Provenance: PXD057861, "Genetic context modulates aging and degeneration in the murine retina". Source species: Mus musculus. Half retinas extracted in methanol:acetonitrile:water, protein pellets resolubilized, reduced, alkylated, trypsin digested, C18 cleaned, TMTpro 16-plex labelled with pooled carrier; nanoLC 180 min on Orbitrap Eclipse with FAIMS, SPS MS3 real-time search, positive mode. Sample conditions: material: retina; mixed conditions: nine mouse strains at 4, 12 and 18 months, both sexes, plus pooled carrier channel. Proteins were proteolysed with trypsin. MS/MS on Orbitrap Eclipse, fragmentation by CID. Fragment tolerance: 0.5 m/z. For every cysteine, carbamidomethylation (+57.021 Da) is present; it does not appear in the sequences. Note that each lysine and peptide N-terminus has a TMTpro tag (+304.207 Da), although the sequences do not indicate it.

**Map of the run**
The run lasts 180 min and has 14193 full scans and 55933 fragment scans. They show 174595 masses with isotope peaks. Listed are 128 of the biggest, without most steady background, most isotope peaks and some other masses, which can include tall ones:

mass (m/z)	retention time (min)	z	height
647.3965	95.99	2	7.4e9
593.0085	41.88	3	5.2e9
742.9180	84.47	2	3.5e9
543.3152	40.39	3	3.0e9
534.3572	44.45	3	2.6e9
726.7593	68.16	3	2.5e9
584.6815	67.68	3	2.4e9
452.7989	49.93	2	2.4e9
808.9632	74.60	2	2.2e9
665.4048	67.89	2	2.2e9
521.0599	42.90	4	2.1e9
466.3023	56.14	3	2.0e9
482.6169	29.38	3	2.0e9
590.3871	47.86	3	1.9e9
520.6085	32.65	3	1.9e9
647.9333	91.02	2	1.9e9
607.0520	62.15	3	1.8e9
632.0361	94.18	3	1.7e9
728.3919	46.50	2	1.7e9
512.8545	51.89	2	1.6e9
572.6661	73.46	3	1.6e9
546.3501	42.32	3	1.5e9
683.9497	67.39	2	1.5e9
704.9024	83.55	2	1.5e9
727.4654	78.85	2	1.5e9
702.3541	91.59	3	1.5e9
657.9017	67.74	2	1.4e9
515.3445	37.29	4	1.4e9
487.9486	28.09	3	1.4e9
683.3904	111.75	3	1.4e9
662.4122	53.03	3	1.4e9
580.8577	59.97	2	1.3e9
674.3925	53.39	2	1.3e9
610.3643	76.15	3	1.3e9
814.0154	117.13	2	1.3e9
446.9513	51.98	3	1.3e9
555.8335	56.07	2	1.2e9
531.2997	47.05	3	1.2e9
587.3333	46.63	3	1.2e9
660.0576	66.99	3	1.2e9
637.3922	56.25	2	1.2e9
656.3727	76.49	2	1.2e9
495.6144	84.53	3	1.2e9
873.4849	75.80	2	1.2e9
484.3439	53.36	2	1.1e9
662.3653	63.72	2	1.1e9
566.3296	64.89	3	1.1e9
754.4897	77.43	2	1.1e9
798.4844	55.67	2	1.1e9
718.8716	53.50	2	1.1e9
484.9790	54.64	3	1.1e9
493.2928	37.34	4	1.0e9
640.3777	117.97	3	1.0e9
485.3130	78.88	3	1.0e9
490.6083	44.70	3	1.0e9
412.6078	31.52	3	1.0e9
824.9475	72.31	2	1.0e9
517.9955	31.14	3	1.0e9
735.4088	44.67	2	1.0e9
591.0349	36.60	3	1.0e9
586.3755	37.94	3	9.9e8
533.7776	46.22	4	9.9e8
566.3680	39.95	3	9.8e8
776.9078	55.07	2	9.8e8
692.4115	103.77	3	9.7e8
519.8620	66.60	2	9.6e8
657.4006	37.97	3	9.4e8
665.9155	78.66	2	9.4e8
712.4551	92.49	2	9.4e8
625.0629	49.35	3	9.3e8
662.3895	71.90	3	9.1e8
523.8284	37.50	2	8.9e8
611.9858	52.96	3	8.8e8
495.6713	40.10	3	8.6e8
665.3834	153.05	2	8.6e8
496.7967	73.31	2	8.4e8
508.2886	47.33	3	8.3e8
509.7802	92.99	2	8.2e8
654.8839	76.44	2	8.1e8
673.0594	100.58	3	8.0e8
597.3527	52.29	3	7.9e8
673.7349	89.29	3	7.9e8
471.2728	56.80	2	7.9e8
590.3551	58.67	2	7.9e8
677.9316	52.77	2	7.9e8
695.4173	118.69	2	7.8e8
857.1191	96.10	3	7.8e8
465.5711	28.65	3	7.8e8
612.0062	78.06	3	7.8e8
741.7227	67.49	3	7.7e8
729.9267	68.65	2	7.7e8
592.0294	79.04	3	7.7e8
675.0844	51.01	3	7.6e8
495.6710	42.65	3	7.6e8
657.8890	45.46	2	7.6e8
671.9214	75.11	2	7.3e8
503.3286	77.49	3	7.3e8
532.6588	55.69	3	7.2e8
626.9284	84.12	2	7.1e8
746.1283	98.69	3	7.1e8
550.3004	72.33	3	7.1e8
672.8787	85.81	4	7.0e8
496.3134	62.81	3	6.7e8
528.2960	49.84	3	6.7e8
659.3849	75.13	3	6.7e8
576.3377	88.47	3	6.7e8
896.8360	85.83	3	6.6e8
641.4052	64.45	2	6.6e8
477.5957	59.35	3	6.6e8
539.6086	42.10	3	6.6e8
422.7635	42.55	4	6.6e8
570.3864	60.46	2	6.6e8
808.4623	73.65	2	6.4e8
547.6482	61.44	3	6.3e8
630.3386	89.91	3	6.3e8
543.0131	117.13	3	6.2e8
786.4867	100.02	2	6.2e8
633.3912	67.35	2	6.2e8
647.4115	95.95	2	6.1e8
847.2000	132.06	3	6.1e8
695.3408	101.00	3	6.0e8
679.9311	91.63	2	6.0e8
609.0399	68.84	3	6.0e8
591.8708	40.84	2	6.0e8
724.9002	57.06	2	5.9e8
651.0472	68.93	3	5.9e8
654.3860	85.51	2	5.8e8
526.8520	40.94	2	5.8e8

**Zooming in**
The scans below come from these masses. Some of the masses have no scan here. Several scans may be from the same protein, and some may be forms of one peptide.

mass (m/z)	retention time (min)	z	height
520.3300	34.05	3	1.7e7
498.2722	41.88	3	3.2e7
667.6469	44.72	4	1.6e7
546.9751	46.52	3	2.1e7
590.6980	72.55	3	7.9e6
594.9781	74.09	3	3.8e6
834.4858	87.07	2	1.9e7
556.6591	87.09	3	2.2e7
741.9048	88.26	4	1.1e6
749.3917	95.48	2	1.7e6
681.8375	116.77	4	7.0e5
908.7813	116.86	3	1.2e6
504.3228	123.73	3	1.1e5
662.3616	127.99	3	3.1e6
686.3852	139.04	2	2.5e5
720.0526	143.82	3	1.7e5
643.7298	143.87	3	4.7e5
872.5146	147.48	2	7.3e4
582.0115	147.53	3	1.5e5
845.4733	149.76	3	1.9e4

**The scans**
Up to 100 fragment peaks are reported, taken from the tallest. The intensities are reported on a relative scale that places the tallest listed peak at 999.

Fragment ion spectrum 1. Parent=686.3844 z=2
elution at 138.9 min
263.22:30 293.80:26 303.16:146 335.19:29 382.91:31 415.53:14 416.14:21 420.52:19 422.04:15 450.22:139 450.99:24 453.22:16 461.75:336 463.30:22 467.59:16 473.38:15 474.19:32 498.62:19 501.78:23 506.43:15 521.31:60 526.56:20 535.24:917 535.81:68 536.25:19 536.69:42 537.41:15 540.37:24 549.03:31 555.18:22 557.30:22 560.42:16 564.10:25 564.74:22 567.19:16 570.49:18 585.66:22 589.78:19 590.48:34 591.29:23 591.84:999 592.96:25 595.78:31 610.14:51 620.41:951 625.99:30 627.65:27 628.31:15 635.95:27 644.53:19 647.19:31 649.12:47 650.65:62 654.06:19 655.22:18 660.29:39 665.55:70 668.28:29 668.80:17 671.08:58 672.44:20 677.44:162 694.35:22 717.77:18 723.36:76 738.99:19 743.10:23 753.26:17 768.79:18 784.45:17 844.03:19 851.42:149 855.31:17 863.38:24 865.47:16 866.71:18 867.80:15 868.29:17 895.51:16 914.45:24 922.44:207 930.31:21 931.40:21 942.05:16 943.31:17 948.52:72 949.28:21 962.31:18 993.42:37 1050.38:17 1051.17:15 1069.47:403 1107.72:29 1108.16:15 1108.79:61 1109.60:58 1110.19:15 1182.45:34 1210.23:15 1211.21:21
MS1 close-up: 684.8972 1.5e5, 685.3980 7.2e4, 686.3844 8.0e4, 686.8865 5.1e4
Call: SAFLQAFLGN [99%]
Annotation: 303.16 y3; 450.22 y4; 521.31 y5; 649.12 y6; 463.30 b2; 610.14 b3; 723.36 b4; 851.42 b5; 922.44 b6; 1069.47 b7; 677.44 parent-H2O 2+

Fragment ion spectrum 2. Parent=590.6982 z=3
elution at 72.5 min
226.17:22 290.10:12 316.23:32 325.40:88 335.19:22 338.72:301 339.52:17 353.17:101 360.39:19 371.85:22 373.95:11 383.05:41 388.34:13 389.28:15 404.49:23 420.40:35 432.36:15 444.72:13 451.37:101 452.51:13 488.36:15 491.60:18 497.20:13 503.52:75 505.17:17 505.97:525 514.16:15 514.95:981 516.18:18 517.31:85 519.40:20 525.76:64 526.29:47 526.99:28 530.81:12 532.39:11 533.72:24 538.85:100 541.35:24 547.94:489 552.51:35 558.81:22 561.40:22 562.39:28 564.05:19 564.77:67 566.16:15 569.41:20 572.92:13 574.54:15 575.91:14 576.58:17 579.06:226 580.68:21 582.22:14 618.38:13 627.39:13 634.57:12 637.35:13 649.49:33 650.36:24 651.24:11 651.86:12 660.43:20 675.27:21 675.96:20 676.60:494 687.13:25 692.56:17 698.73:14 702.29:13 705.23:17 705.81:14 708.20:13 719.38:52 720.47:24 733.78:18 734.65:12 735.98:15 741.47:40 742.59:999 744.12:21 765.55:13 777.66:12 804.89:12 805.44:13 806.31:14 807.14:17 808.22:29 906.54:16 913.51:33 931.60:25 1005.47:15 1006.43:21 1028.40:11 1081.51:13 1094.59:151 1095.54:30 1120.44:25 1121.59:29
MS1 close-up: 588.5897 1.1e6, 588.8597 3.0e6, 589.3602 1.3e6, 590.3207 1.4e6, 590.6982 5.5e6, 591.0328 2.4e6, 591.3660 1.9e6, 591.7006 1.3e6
Call: VLPQPPGTPQK [99%]
Annotation: 451.37 y1; 226.17 y1 2+; 676.60 y3; 338.72 y3 2+; 931.60 y6; 514.95 y7 2+; 579.06 y8 2+; 517.31 b2; 742.59 b4; 420.40 b5 2+; 1094.59 b8; 547.94 b8 2+; 561.40 y2-H2O; 562.39 y2-NH3; 505.97 y7-H2O 2+; 538.85 b8-H2O 2+; 452.51 y1 13C; 1095.54 b8 13C

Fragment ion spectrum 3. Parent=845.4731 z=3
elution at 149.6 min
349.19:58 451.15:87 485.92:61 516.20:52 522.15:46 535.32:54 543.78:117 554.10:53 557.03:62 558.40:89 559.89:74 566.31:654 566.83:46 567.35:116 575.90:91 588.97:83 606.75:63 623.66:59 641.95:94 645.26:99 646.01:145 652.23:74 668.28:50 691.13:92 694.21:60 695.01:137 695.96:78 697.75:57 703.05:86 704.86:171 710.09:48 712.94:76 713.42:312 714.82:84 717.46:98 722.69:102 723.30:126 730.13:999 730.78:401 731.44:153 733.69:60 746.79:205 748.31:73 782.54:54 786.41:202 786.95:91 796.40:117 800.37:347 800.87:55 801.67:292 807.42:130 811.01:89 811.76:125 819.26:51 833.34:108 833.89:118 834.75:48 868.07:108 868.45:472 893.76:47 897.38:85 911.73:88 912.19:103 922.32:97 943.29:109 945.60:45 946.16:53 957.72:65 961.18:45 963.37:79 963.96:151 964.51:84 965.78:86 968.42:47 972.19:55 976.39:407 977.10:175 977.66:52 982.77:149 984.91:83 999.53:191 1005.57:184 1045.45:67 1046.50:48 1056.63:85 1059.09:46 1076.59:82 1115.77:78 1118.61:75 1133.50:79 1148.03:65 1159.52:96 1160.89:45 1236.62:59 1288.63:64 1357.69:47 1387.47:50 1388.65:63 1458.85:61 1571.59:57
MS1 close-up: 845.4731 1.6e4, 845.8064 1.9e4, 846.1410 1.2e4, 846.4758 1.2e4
Call: AGLSIGQDIEVALYSFDK [99%]
Annotation: 451.15 y1; 566.31 y2; 713.42 y3; 800.37 y4; 963.37 y5; 1076.59 y6; 1159.52 b9; 1288.63 b10; 645.26 b10 2+; 1458.85 b12; 730.13 b12 2+; 786.41 b13 2+; 868.45 b14 2+; 911.73 b15 2+; 984.91 b16 2+; 782.54 y4-H2O; 976.39 b16-H2O 2+

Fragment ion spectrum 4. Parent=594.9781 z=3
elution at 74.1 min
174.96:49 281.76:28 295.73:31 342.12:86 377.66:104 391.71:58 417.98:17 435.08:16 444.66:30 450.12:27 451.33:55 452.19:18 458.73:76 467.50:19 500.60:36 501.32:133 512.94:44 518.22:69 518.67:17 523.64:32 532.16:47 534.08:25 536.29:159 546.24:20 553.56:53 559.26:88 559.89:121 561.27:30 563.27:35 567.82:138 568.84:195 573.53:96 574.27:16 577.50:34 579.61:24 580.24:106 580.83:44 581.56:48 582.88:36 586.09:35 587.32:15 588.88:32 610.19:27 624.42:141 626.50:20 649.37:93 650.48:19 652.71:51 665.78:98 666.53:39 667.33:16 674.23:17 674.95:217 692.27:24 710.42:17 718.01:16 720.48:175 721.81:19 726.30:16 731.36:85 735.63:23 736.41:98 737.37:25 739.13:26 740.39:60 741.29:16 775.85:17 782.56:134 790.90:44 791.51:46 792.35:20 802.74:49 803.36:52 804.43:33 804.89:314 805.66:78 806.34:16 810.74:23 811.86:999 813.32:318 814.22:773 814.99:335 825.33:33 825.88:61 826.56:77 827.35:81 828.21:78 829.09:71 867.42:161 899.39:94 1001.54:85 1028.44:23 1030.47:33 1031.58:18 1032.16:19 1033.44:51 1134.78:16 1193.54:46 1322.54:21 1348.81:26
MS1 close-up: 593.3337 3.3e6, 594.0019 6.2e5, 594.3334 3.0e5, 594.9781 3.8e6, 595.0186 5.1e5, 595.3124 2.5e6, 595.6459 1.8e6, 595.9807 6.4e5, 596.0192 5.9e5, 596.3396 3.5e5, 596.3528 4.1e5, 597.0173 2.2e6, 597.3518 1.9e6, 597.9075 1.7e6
Call: REYYFAITMER [99%]
Annotation: 536.29 y4; 649.37 y5; 720.48 y6; 867.42 y7; 1030.47 y8; 1193.54 y9; 1322.54 y10; 295.73 b2 2+; 377.66 b3 2+; 567.82 b6 2+; 624.42 b7 2+; 1348.81 b8; 674.95 b8 2+; 740.39 b9 2+; 804.89 b10 2+; 518.22 y4-H2O; 736.41 b3-NH3; 899.39 b4-NH3; 665.78 b8-H2O 2+; 731.36 b9-H2O 2+; 559.26 b6-H2O 2+ or b6-NH3 2+; 650.48 y5 13C; 737.37 b3-NH3 13C; 1031.58 y8 13C

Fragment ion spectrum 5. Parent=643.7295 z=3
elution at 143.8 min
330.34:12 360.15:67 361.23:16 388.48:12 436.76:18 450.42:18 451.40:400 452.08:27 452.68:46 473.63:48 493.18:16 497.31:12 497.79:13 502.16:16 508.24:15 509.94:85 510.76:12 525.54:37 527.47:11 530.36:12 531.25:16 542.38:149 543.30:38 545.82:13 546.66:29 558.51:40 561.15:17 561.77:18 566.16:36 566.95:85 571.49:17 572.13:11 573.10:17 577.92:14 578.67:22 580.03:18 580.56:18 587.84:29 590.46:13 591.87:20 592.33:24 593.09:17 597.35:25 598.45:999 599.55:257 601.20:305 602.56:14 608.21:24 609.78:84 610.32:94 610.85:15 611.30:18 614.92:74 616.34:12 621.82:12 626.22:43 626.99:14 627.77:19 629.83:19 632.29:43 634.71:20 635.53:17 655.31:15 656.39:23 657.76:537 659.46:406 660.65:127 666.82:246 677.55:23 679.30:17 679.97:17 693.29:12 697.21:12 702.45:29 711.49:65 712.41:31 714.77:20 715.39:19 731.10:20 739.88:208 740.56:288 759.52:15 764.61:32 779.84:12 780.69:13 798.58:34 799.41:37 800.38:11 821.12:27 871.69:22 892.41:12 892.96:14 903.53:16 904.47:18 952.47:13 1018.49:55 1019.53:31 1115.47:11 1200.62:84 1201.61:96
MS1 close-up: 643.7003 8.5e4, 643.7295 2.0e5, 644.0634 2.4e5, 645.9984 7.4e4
Call: QLLPFDLSIFK [99%]
Annotation: 451.40 y1; 598.45 y2; 711.49 y3; 798.58 y4; 659.46 b3; 1018.49 b6; 509.94 b6 2+; 610.32 b8 2+; 666.82 b9 2+; 1200.62 b8-H2O; 601.20 b8-H2O 2+; 657.76 b9-H2O 2+; 739.88 b10 2+ or y10-H2O 2+; 599.55 y2 13C; 660.65 b3 13C; 712.41 y3 13C; 1019.53 b6 13C

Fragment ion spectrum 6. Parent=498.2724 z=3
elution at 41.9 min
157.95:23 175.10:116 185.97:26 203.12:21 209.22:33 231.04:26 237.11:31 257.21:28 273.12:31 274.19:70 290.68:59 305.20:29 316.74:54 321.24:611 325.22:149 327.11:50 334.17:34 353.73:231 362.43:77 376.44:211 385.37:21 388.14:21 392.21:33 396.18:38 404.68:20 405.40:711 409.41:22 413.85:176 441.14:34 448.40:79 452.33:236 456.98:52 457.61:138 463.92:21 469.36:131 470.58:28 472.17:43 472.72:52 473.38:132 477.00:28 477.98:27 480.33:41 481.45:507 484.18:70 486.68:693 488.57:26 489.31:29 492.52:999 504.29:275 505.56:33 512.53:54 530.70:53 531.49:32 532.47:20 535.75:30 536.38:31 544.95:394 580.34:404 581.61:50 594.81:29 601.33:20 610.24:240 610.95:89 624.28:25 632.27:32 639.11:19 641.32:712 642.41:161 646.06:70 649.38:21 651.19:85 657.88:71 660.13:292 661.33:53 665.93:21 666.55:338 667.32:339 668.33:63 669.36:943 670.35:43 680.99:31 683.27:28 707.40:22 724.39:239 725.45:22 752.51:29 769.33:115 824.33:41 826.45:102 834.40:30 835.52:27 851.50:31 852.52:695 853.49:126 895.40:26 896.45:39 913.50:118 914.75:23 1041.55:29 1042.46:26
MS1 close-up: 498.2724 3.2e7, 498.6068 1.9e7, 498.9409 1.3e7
Call: FQSGQHVMVR [99%]
Annotation: 175.10 y1; 274.19 y2; 504.29 y4; 641.32 y5; 321.24 y5 2+; 769.33 y6; 826.45 y7; 413.85 y7 2+; 913.50 y8; 457.61 y8 2+; 1041.55 y9; 452.33 b1; 580.34 b2; 667.32 b3; 724.39 b4; 852.52 b5; 544.95 b7 2+; 610.24 b8 2+; 660.13 b9 2+; 649.38 b3-H2O; 707.40 b4-NH3; 651.19 b9-H2O 2+ or b9-NH3 2+; 492.52 parent-H2O 3+; 642.41 y5 13C; 668.33 b3 13C; 725.45 b4 13C; 853.49 b5 13C

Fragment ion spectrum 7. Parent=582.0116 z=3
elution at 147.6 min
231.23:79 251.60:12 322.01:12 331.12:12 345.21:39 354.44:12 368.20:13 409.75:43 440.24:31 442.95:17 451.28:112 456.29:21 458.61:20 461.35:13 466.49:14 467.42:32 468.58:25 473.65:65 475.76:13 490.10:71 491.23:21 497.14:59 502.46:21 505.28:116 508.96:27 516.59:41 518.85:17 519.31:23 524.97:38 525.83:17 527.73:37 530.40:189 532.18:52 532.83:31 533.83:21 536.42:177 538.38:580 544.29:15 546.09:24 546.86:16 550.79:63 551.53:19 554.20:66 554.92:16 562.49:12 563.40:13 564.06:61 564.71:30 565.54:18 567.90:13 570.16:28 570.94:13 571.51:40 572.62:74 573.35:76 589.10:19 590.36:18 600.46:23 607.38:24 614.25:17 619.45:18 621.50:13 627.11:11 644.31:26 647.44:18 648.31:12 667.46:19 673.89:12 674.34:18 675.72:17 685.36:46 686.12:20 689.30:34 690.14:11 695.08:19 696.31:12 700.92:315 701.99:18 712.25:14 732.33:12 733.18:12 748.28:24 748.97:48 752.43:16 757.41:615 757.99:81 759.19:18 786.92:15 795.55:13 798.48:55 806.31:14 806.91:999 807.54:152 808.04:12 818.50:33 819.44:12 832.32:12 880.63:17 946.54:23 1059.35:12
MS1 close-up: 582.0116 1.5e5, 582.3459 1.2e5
Call: IDGVEQLNNILVI [90%]
Annotation: 231.23 y2; 571.51 y5; 685.36 y6; 798.48 y7; 689.30 b4; 818.50 b5; 946.54 b6; 530.40 b7 2+; 644.31 b9 2+; 700.92 b10 2+; 757.41 b11 2+; 806.91 b12 2+; 505.28 a2; 690.14 b4 13C; 819.44 b5 13C

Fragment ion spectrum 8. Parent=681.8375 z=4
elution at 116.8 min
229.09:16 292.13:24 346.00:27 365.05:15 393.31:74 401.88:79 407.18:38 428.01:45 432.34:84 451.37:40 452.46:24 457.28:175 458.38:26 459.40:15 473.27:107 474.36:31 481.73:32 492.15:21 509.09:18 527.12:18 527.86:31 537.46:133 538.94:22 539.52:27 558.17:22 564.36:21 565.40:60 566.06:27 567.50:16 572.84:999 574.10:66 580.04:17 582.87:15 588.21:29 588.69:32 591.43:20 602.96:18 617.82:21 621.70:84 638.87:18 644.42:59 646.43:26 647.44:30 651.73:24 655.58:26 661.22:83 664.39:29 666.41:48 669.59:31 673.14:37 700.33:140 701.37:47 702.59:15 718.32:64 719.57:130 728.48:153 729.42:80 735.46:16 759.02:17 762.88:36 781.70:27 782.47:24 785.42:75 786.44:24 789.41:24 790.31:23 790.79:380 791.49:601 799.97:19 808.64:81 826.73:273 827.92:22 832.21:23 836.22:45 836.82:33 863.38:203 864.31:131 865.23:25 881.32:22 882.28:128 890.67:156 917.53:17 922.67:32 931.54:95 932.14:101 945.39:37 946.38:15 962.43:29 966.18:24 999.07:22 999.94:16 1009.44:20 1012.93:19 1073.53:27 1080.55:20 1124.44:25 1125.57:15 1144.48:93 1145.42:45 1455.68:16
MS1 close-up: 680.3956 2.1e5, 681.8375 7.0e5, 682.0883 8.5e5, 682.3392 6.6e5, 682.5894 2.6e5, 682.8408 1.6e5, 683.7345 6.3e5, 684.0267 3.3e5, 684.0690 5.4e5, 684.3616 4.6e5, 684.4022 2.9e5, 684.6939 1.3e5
Call: FLYGCQAPTICFVYQDPQGR [99%]
Annotation: 457.28 y4; 700.33 y6; 863.38 y7; 432.34 y7 2+; 962.43 y8; 481.73 y8 2+; 790.79 y13 2+; 826.73 y14 2+; 890.67 y15 2+; 999.07 y17 2+; 1080.55 y18 2+; 565.40 b2; 785.42 b4; 1073.53 b6; 1144.48 b7; 572.84 b7 2+; 808.64 b11 2+; 931.54 b13 2+; 719.57 b10-H2O 2+; 537.46 a2 or b6 2+; 728.48 b3 or b10 2+; 458.38 y4 13C; 701.37 y6 13C; 786.44 b4 13C; 864.31 y7 13C; 1145.42 b7 13C

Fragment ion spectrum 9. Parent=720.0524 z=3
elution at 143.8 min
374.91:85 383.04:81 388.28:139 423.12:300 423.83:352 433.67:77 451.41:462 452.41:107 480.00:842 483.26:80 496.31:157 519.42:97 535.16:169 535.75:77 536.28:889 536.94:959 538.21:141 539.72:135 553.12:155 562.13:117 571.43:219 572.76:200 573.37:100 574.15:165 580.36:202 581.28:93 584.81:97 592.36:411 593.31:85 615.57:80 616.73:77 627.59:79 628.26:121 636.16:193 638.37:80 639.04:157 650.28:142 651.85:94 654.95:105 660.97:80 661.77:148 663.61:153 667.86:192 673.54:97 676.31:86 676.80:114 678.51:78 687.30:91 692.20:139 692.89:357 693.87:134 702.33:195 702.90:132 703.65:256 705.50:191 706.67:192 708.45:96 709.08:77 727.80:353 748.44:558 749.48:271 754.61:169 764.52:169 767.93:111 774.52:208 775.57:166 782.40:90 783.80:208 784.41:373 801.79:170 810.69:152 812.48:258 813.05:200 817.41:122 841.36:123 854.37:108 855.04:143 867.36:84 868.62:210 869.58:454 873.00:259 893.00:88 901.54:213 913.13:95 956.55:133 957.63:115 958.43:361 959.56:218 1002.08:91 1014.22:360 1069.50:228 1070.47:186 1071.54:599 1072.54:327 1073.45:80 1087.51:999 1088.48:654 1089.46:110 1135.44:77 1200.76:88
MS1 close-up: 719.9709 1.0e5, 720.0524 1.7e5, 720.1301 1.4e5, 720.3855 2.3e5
Call: MGSPAPLLPGDLLGGGSDSI [90%]
Annotation: 535.16 y6; 592.36 y7; 705.50 y8; 1087.51 y12; 580.36 b3; 748.44 b5; 958.43 b7; 1071.54 b8; 727.80 b12 2+; 784.41 b13 2+; 812.48 b14 2+; 869.58 b16 2+; 913.13 b17 2+; 1014.22 b19 2+; 581.28 b3 13C; 593.31 y7 13C; 749.48 b5 13C; 959.56 b7 13C; 1072.54 b8 13C; 1088.48 y12 13C

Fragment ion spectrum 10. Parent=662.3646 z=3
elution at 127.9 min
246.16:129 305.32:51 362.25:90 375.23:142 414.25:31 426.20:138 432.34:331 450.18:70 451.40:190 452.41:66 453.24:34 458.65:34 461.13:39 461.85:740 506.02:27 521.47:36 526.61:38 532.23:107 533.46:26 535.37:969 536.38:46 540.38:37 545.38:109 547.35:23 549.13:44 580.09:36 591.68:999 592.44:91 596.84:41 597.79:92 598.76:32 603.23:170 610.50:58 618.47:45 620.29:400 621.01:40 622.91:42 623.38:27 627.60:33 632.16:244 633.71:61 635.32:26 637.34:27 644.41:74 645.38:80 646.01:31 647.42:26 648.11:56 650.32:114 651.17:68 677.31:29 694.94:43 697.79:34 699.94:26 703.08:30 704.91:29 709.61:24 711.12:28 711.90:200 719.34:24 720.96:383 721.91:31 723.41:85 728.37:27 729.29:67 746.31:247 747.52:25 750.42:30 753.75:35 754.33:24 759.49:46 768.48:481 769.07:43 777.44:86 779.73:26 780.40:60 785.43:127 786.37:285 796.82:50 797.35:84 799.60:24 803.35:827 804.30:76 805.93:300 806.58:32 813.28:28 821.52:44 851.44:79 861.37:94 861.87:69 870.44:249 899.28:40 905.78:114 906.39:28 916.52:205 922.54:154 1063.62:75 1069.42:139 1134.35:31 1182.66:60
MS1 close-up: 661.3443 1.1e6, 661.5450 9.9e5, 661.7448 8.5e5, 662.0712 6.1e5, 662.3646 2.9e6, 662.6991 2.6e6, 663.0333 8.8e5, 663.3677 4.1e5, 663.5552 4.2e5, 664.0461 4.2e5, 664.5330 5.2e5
Compared with scan 1, this peptide measures about 613.32 Da heavier. Shared peaks include that scan's b4, b5, b6 and b7. Moved by the same mass: that scan's y3 to 916.52 (y9 here), y4 to 1063.62 (y10 here).
Call: SAFLQAFLGNSLGEAR [99%]
Annotation: 246.16 y2; 375.23 y3; 432.34 y4; 545.38 y5; 746.31 y7; 803.35 y8; 916.52 y9; 1063.62 y10; 532.23 y10 2+; 723.41 b4; 362.25 b4 2+; 851.44 b5; 426.20 b5 2+; 922.54 b6; 461.85 b6 2+; 1069.42 b7; 535.37 b7 2+; 1182.66 b8; 591.68 b8 2+; 620.29 b9 2+; 720.96 b11 2+; 777.44 b12 2+; 805.93 b13 2+; 870.44 b14 2+; 414.25 y4-H2O; 728.37 y7-H2O; 785.43 y8-H2O; 786.37 y8-NH3; 711.90 b11-H2O 2+; 768.48 b12-H2O 2+; 861.37 b14-H2O 2+; 632.16 y12 2+ or y6; 804.30 y8 13C

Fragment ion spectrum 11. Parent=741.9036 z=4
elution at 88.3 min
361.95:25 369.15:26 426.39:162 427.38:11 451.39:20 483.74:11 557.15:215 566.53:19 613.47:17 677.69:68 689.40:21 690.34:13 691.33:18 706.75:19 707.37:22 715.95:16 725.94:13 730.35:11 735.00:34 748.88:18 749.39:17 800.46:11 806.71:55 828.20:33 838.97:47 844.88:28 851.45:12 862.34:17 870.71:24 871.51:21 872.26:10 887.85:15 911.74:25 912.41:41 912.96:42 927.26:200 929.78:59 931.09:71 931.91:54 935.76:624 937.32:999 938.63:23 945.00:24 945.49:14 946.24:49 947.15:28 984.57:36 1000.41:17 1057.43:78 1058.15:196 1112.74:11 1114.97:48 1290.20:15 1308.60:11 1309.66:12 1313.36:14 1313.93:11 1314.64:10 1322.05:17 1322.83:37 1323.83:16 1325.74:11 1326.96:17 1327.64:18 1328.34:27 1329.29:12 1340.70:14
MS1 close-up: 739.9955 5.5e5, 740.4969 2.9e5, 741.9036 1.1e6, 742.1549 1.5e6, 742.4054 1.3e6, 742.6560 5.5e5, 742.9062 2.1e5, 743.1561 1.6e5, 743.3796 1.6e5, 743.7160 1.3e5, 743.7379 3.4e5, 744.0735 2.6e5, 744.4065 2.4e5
Call: KIFDLQDWSQEDERDK [99%]
Annotation: 361.95 y3 2+; 806.71 y10 2+; 870.71 y11 2+; 984.57 y13 2+; 1058.15 y14 2+; 557.15 b4 2+; 677.69 b6 2+; 735.00 b7 2+; 828.20 b8 2+; 935.76 b10 2+; 927.26 y12 2+ or b10-NH3 2+

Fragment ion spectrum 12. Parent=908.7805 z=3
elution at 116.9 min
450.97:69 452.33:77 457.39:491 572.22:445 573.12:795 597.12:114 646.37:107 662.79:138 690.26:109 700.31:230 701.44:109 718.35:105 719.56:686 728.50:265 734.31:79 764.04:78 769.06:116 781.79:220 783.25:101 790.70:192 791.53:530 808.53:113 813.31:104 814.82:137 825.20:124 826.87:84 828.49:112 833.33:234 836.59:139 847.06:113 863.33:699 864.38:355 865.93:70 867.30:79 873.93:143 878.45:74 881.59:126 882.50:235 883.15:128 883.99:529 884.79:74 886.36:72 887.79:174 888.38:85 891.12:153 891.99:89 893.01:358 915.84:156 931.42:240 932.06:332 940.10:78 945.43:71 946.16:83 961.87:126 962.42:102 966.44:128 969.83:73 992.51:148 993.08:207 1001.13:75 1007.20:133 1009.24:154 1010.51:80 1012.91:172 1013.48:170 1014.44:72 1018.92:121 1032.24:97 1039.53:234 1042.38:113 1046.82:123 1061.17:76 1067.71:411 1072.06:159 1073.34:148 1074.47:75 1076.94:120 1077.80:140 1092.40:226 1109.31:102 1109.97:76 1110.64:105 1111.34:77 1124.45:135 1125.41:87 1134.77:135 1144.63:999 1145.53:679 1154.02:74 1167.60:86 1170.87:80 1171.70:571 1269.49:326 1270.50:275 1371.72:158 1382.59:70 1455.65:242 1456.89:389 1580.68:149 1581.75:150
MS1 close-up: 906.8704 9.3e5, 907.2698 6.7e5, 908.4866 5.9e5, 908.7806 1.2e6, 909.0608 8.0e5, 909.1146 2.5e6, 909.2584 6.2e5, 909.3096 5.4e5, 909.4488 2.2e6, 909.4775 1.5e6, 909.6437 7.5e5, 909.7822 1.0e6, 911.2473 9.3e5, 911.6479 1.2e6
The same neutral mass as scan 8, in a different charge state and at about the same time. The peaks in common include that scan's b11 2+, b13 2+, y4, y6, y7, y8, y13 2+ and y14 2+.
Call: FLYGCQAPTICFVYQDPQGR [99%]
Annotation: 457.39 y4; 572.22 y5; 700.31 y6; 863.33 y7; 962.42 y8; 1109.31 y9; 1269.49 y10; 1382.59 y11; 1580.68 y13; 790.70 y13 2+; 826.87 y14 2+; 452.33 b1; 1073.34 b6; 1144.63 b7; 1455.65 b10; 808.53 b11 2+; 931.42 b13 2+; 1012.91 b14 2+; 1076.94 b15 2+; 1134.77 b16 2+; 719.56 b10-H2O 2+; 728.50 b10 2+ or b3; 701.44 y6 13C; 864.38 y7 13C; 1074.47 b6 13C; 1145.53 b7 13C; 1270.50 y10 13C; 1581.75 y13 13C

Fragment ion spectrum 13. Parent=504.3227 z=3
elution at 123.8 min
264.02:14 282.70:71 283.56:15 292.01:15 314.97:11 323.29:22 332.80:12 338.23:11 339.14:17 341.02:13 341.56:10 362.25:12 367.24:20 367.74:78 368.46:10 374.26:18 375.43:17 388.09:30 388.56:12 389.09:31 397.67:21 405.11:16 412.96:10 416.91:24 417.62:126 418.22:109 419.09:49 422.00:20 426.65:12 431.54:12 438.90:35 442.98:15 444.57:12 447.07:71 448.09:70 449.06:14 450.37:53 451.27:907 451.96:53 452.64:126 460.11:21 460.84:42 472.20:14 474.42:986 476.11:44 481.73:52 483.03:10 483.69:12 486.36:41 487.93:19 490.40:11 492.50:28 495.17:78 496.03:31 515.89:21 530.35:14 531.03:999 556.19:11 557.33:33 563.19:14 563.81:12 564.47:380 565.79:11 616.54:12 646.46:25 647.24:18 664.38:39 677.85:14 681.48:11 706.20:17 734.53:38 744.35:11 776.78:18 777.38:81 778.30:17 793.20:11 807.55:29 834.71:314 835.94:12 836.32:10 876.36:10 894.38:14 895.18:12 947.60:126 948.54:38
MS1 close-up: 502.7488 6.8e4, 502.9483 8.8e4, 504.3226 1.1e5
Call: MEVLGLLK [60%]; alternatively MDLIGLLK [40%]
Annotation (best match): 451.27 y1; 564.47 y2; 282.70 y2 2+; 734.53 y4; 367.74 y4 2+; 664.38 b3; 777.38 b4; 417.62 b5 2+; 947.60 b6; 531.03 b7 2+; 646.46 b3-H2O; 778.30 b4 13C; 948.54 b6 13C

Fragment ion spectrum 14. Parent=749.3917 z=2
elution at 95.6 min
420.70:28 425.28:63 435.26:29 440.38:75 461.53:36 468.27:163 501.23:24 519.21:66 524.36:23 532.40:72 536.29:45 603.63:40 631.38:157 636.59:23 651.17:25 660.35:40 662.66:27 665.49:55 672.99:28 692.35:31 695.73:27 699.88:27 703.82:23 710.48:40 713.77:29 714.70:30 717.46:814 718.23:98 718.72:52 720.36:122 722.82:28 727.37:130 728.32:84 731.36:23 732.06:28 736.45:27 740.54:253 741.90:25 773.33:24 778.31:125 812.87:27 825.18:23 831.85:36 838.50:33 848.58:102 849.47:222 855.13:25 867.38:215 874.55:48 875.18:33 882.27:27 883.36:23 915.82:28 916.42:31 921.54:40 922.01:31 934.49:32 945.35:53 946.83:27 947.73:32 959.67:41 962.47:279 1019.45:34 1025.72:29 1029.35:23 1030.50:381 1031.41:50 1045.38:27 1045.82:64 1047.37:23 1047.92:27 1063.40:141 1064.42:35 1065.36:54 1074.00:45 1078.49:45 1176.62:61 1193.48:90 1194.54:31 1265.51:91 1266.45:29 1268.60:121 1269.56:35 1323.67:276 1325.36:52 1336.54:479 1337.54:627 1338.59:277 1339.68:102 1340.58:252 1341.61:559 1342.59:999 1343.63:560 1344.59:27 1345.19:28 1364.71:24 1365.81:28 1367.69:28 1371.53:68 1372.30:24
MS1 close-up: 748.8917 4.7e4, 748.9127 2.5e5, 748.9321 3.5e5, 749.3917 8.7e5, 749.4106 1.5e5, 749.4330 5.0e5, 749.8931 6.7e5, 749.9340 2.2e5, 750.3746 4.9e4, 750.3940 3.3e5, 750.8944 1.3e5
Relative to scan 4, this peptide measures about 285.14 Da lighter. Shared peaks include that scan's y4, y6, y7 and y8.
Call: YYFAITMER [99%]
Annotation: 435.26 y3; 536.29 y4; 720.36 y6; 867.38 y7; 1030.50 y8; 468.27 b1; 631.38 b2; 778.31 b3; 849.47 b4; 962.47 b5; 1323.67 b8; 519.21 y4-NH3; 1176.62 b7-H2O; 740.54 parent-H2O 2+; 1031.41 y8 13C

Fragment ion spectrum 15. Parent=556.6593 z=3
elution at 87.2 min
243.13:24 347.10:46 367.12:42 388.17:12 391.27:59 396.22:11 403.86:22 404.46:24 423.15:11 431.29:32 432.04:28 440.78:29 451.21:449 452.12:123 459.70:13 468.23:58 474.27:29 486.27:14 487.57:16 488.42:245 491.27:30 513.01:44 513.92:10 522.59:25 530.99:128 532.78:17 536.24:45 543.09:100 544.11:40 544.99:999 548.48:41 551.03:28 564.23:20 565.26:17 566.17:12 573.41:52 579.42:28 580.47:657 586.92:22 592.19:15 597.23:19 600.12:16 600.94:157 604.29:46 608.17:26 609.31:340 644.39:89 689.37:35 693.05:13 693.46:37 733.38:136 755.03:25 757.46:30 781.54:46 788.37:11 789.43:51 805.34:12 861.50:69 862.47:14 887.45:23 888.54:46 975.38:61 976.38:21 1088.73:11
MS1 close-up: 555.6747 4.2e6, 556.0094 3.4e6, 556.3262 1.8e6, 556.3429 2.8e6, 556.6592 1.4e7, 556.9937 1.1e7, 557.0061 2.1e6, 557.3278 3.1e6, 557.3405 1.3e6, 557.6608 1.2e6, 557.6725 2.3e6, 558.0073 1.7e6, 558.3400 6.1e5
Call: WLEQNLEK [99%]
Annotation: 451.21 y1; 580.47 y2; 693.46 y3; 404.46 y4 2+; 468.23 y5 2+; 491.27 b1; 604.29 b2; 733.38 b3; 861.50 b4; 431.29 b4 2+; 975.38 b5; 488.42 b5 2+; 544.99 b6 2+; 609.31 b7 2+; 789.43 y4-H2O; 452.12 y1 13C; 862.47 b4 13C; 976.38 b5 13C

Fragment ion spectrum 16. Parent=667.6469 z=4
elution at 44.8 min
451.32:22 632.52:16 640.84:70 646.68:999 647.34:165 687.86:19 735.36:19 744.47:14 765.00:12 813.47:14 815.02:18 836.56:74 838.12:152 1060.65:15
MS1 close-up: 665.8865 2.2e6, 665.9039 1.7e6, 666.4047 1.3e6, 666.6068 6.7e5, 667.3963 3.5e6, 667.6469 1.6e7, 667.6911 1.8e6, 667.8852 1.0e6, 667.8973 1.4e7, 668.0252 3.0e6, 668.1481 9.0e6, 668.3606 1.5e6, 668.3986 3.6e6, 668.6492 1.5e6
Call: unidentified

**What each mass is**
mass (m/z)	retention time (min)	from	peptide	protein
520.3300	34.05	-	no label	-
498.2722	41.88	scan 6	FQSGQHVMVR	Nsf
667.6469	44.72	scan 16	no label	-
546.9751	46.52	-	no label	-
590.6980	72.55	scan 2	VLPQPPGTPQK	Cngb1
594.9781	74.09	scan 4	REYYFAITMER	Sucla2
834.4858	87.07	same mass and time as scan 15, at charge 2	WLEQNLEK	Cngb1
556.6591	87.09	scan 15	WLEQNLEK	Cngb1
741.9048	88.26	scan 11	KIFDLQDWSQEDERDK	Sucla2
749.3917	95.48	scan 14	YYFAITMER	Sucla2
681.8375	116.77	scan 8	FLYGCQAPTICFVYQDPQGR	Ddb1
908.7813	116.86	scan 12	FLYGCQAPTICFVYQDPQGR	Ddb1
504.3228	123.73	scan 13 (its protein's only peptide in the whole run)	MEVLGLLK (uncertain)	Tbxas1, if the peptide is right (rests on one peptide)
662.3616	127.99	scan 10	SAFLQAFLGNSLGEAR	Rhot2
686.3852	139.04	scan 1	SAFLQAFLGN	Rhot2
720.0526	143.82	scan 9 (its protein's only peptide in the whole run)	MGSPAPLLPGDLLGGGSDSI	Tnrc6b (rests on one peptide)
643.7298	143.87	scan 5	QLLPFDLSIFK	Nisch
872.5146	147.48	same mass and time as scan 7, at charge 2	IDGVEQLNNILVI	Nsf
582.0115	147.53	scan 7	IDGVEQLNNILVI	Nsf
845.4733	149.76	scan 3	AGLSIGQDIEVALYSFDK	Nsf

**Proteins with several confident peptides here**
- Scans 1 and 10: 2 peptides of Mitochondrial Rho GTPase 2 (Rhot2, Q8JZN7). These scans cover residues 431-446 of its 620 residues.
- Scans 2 and 15: 2 peptides of Cyclic nucleotide-gated channel beta-1 (Cngb1, E1AZ71). These scans cover residues 8-18 and 201-208 of its 1325 residues.
- Scans 3, 6 and 7: 3 peptides of Vesicle-fusing ATPase (Nsf, P46460). These scans cover residues 29-38, 70-87 and 358-370 of its 744 residues.
- Scans 4, 11 and 14: 3 peptides of Succinate--CoA ligase [ADP-forming] subunit beta, mitochondrial (Sucla2, Q9Z2I9). These scans cover residues 165-175 and 287-302 of its 463 residues.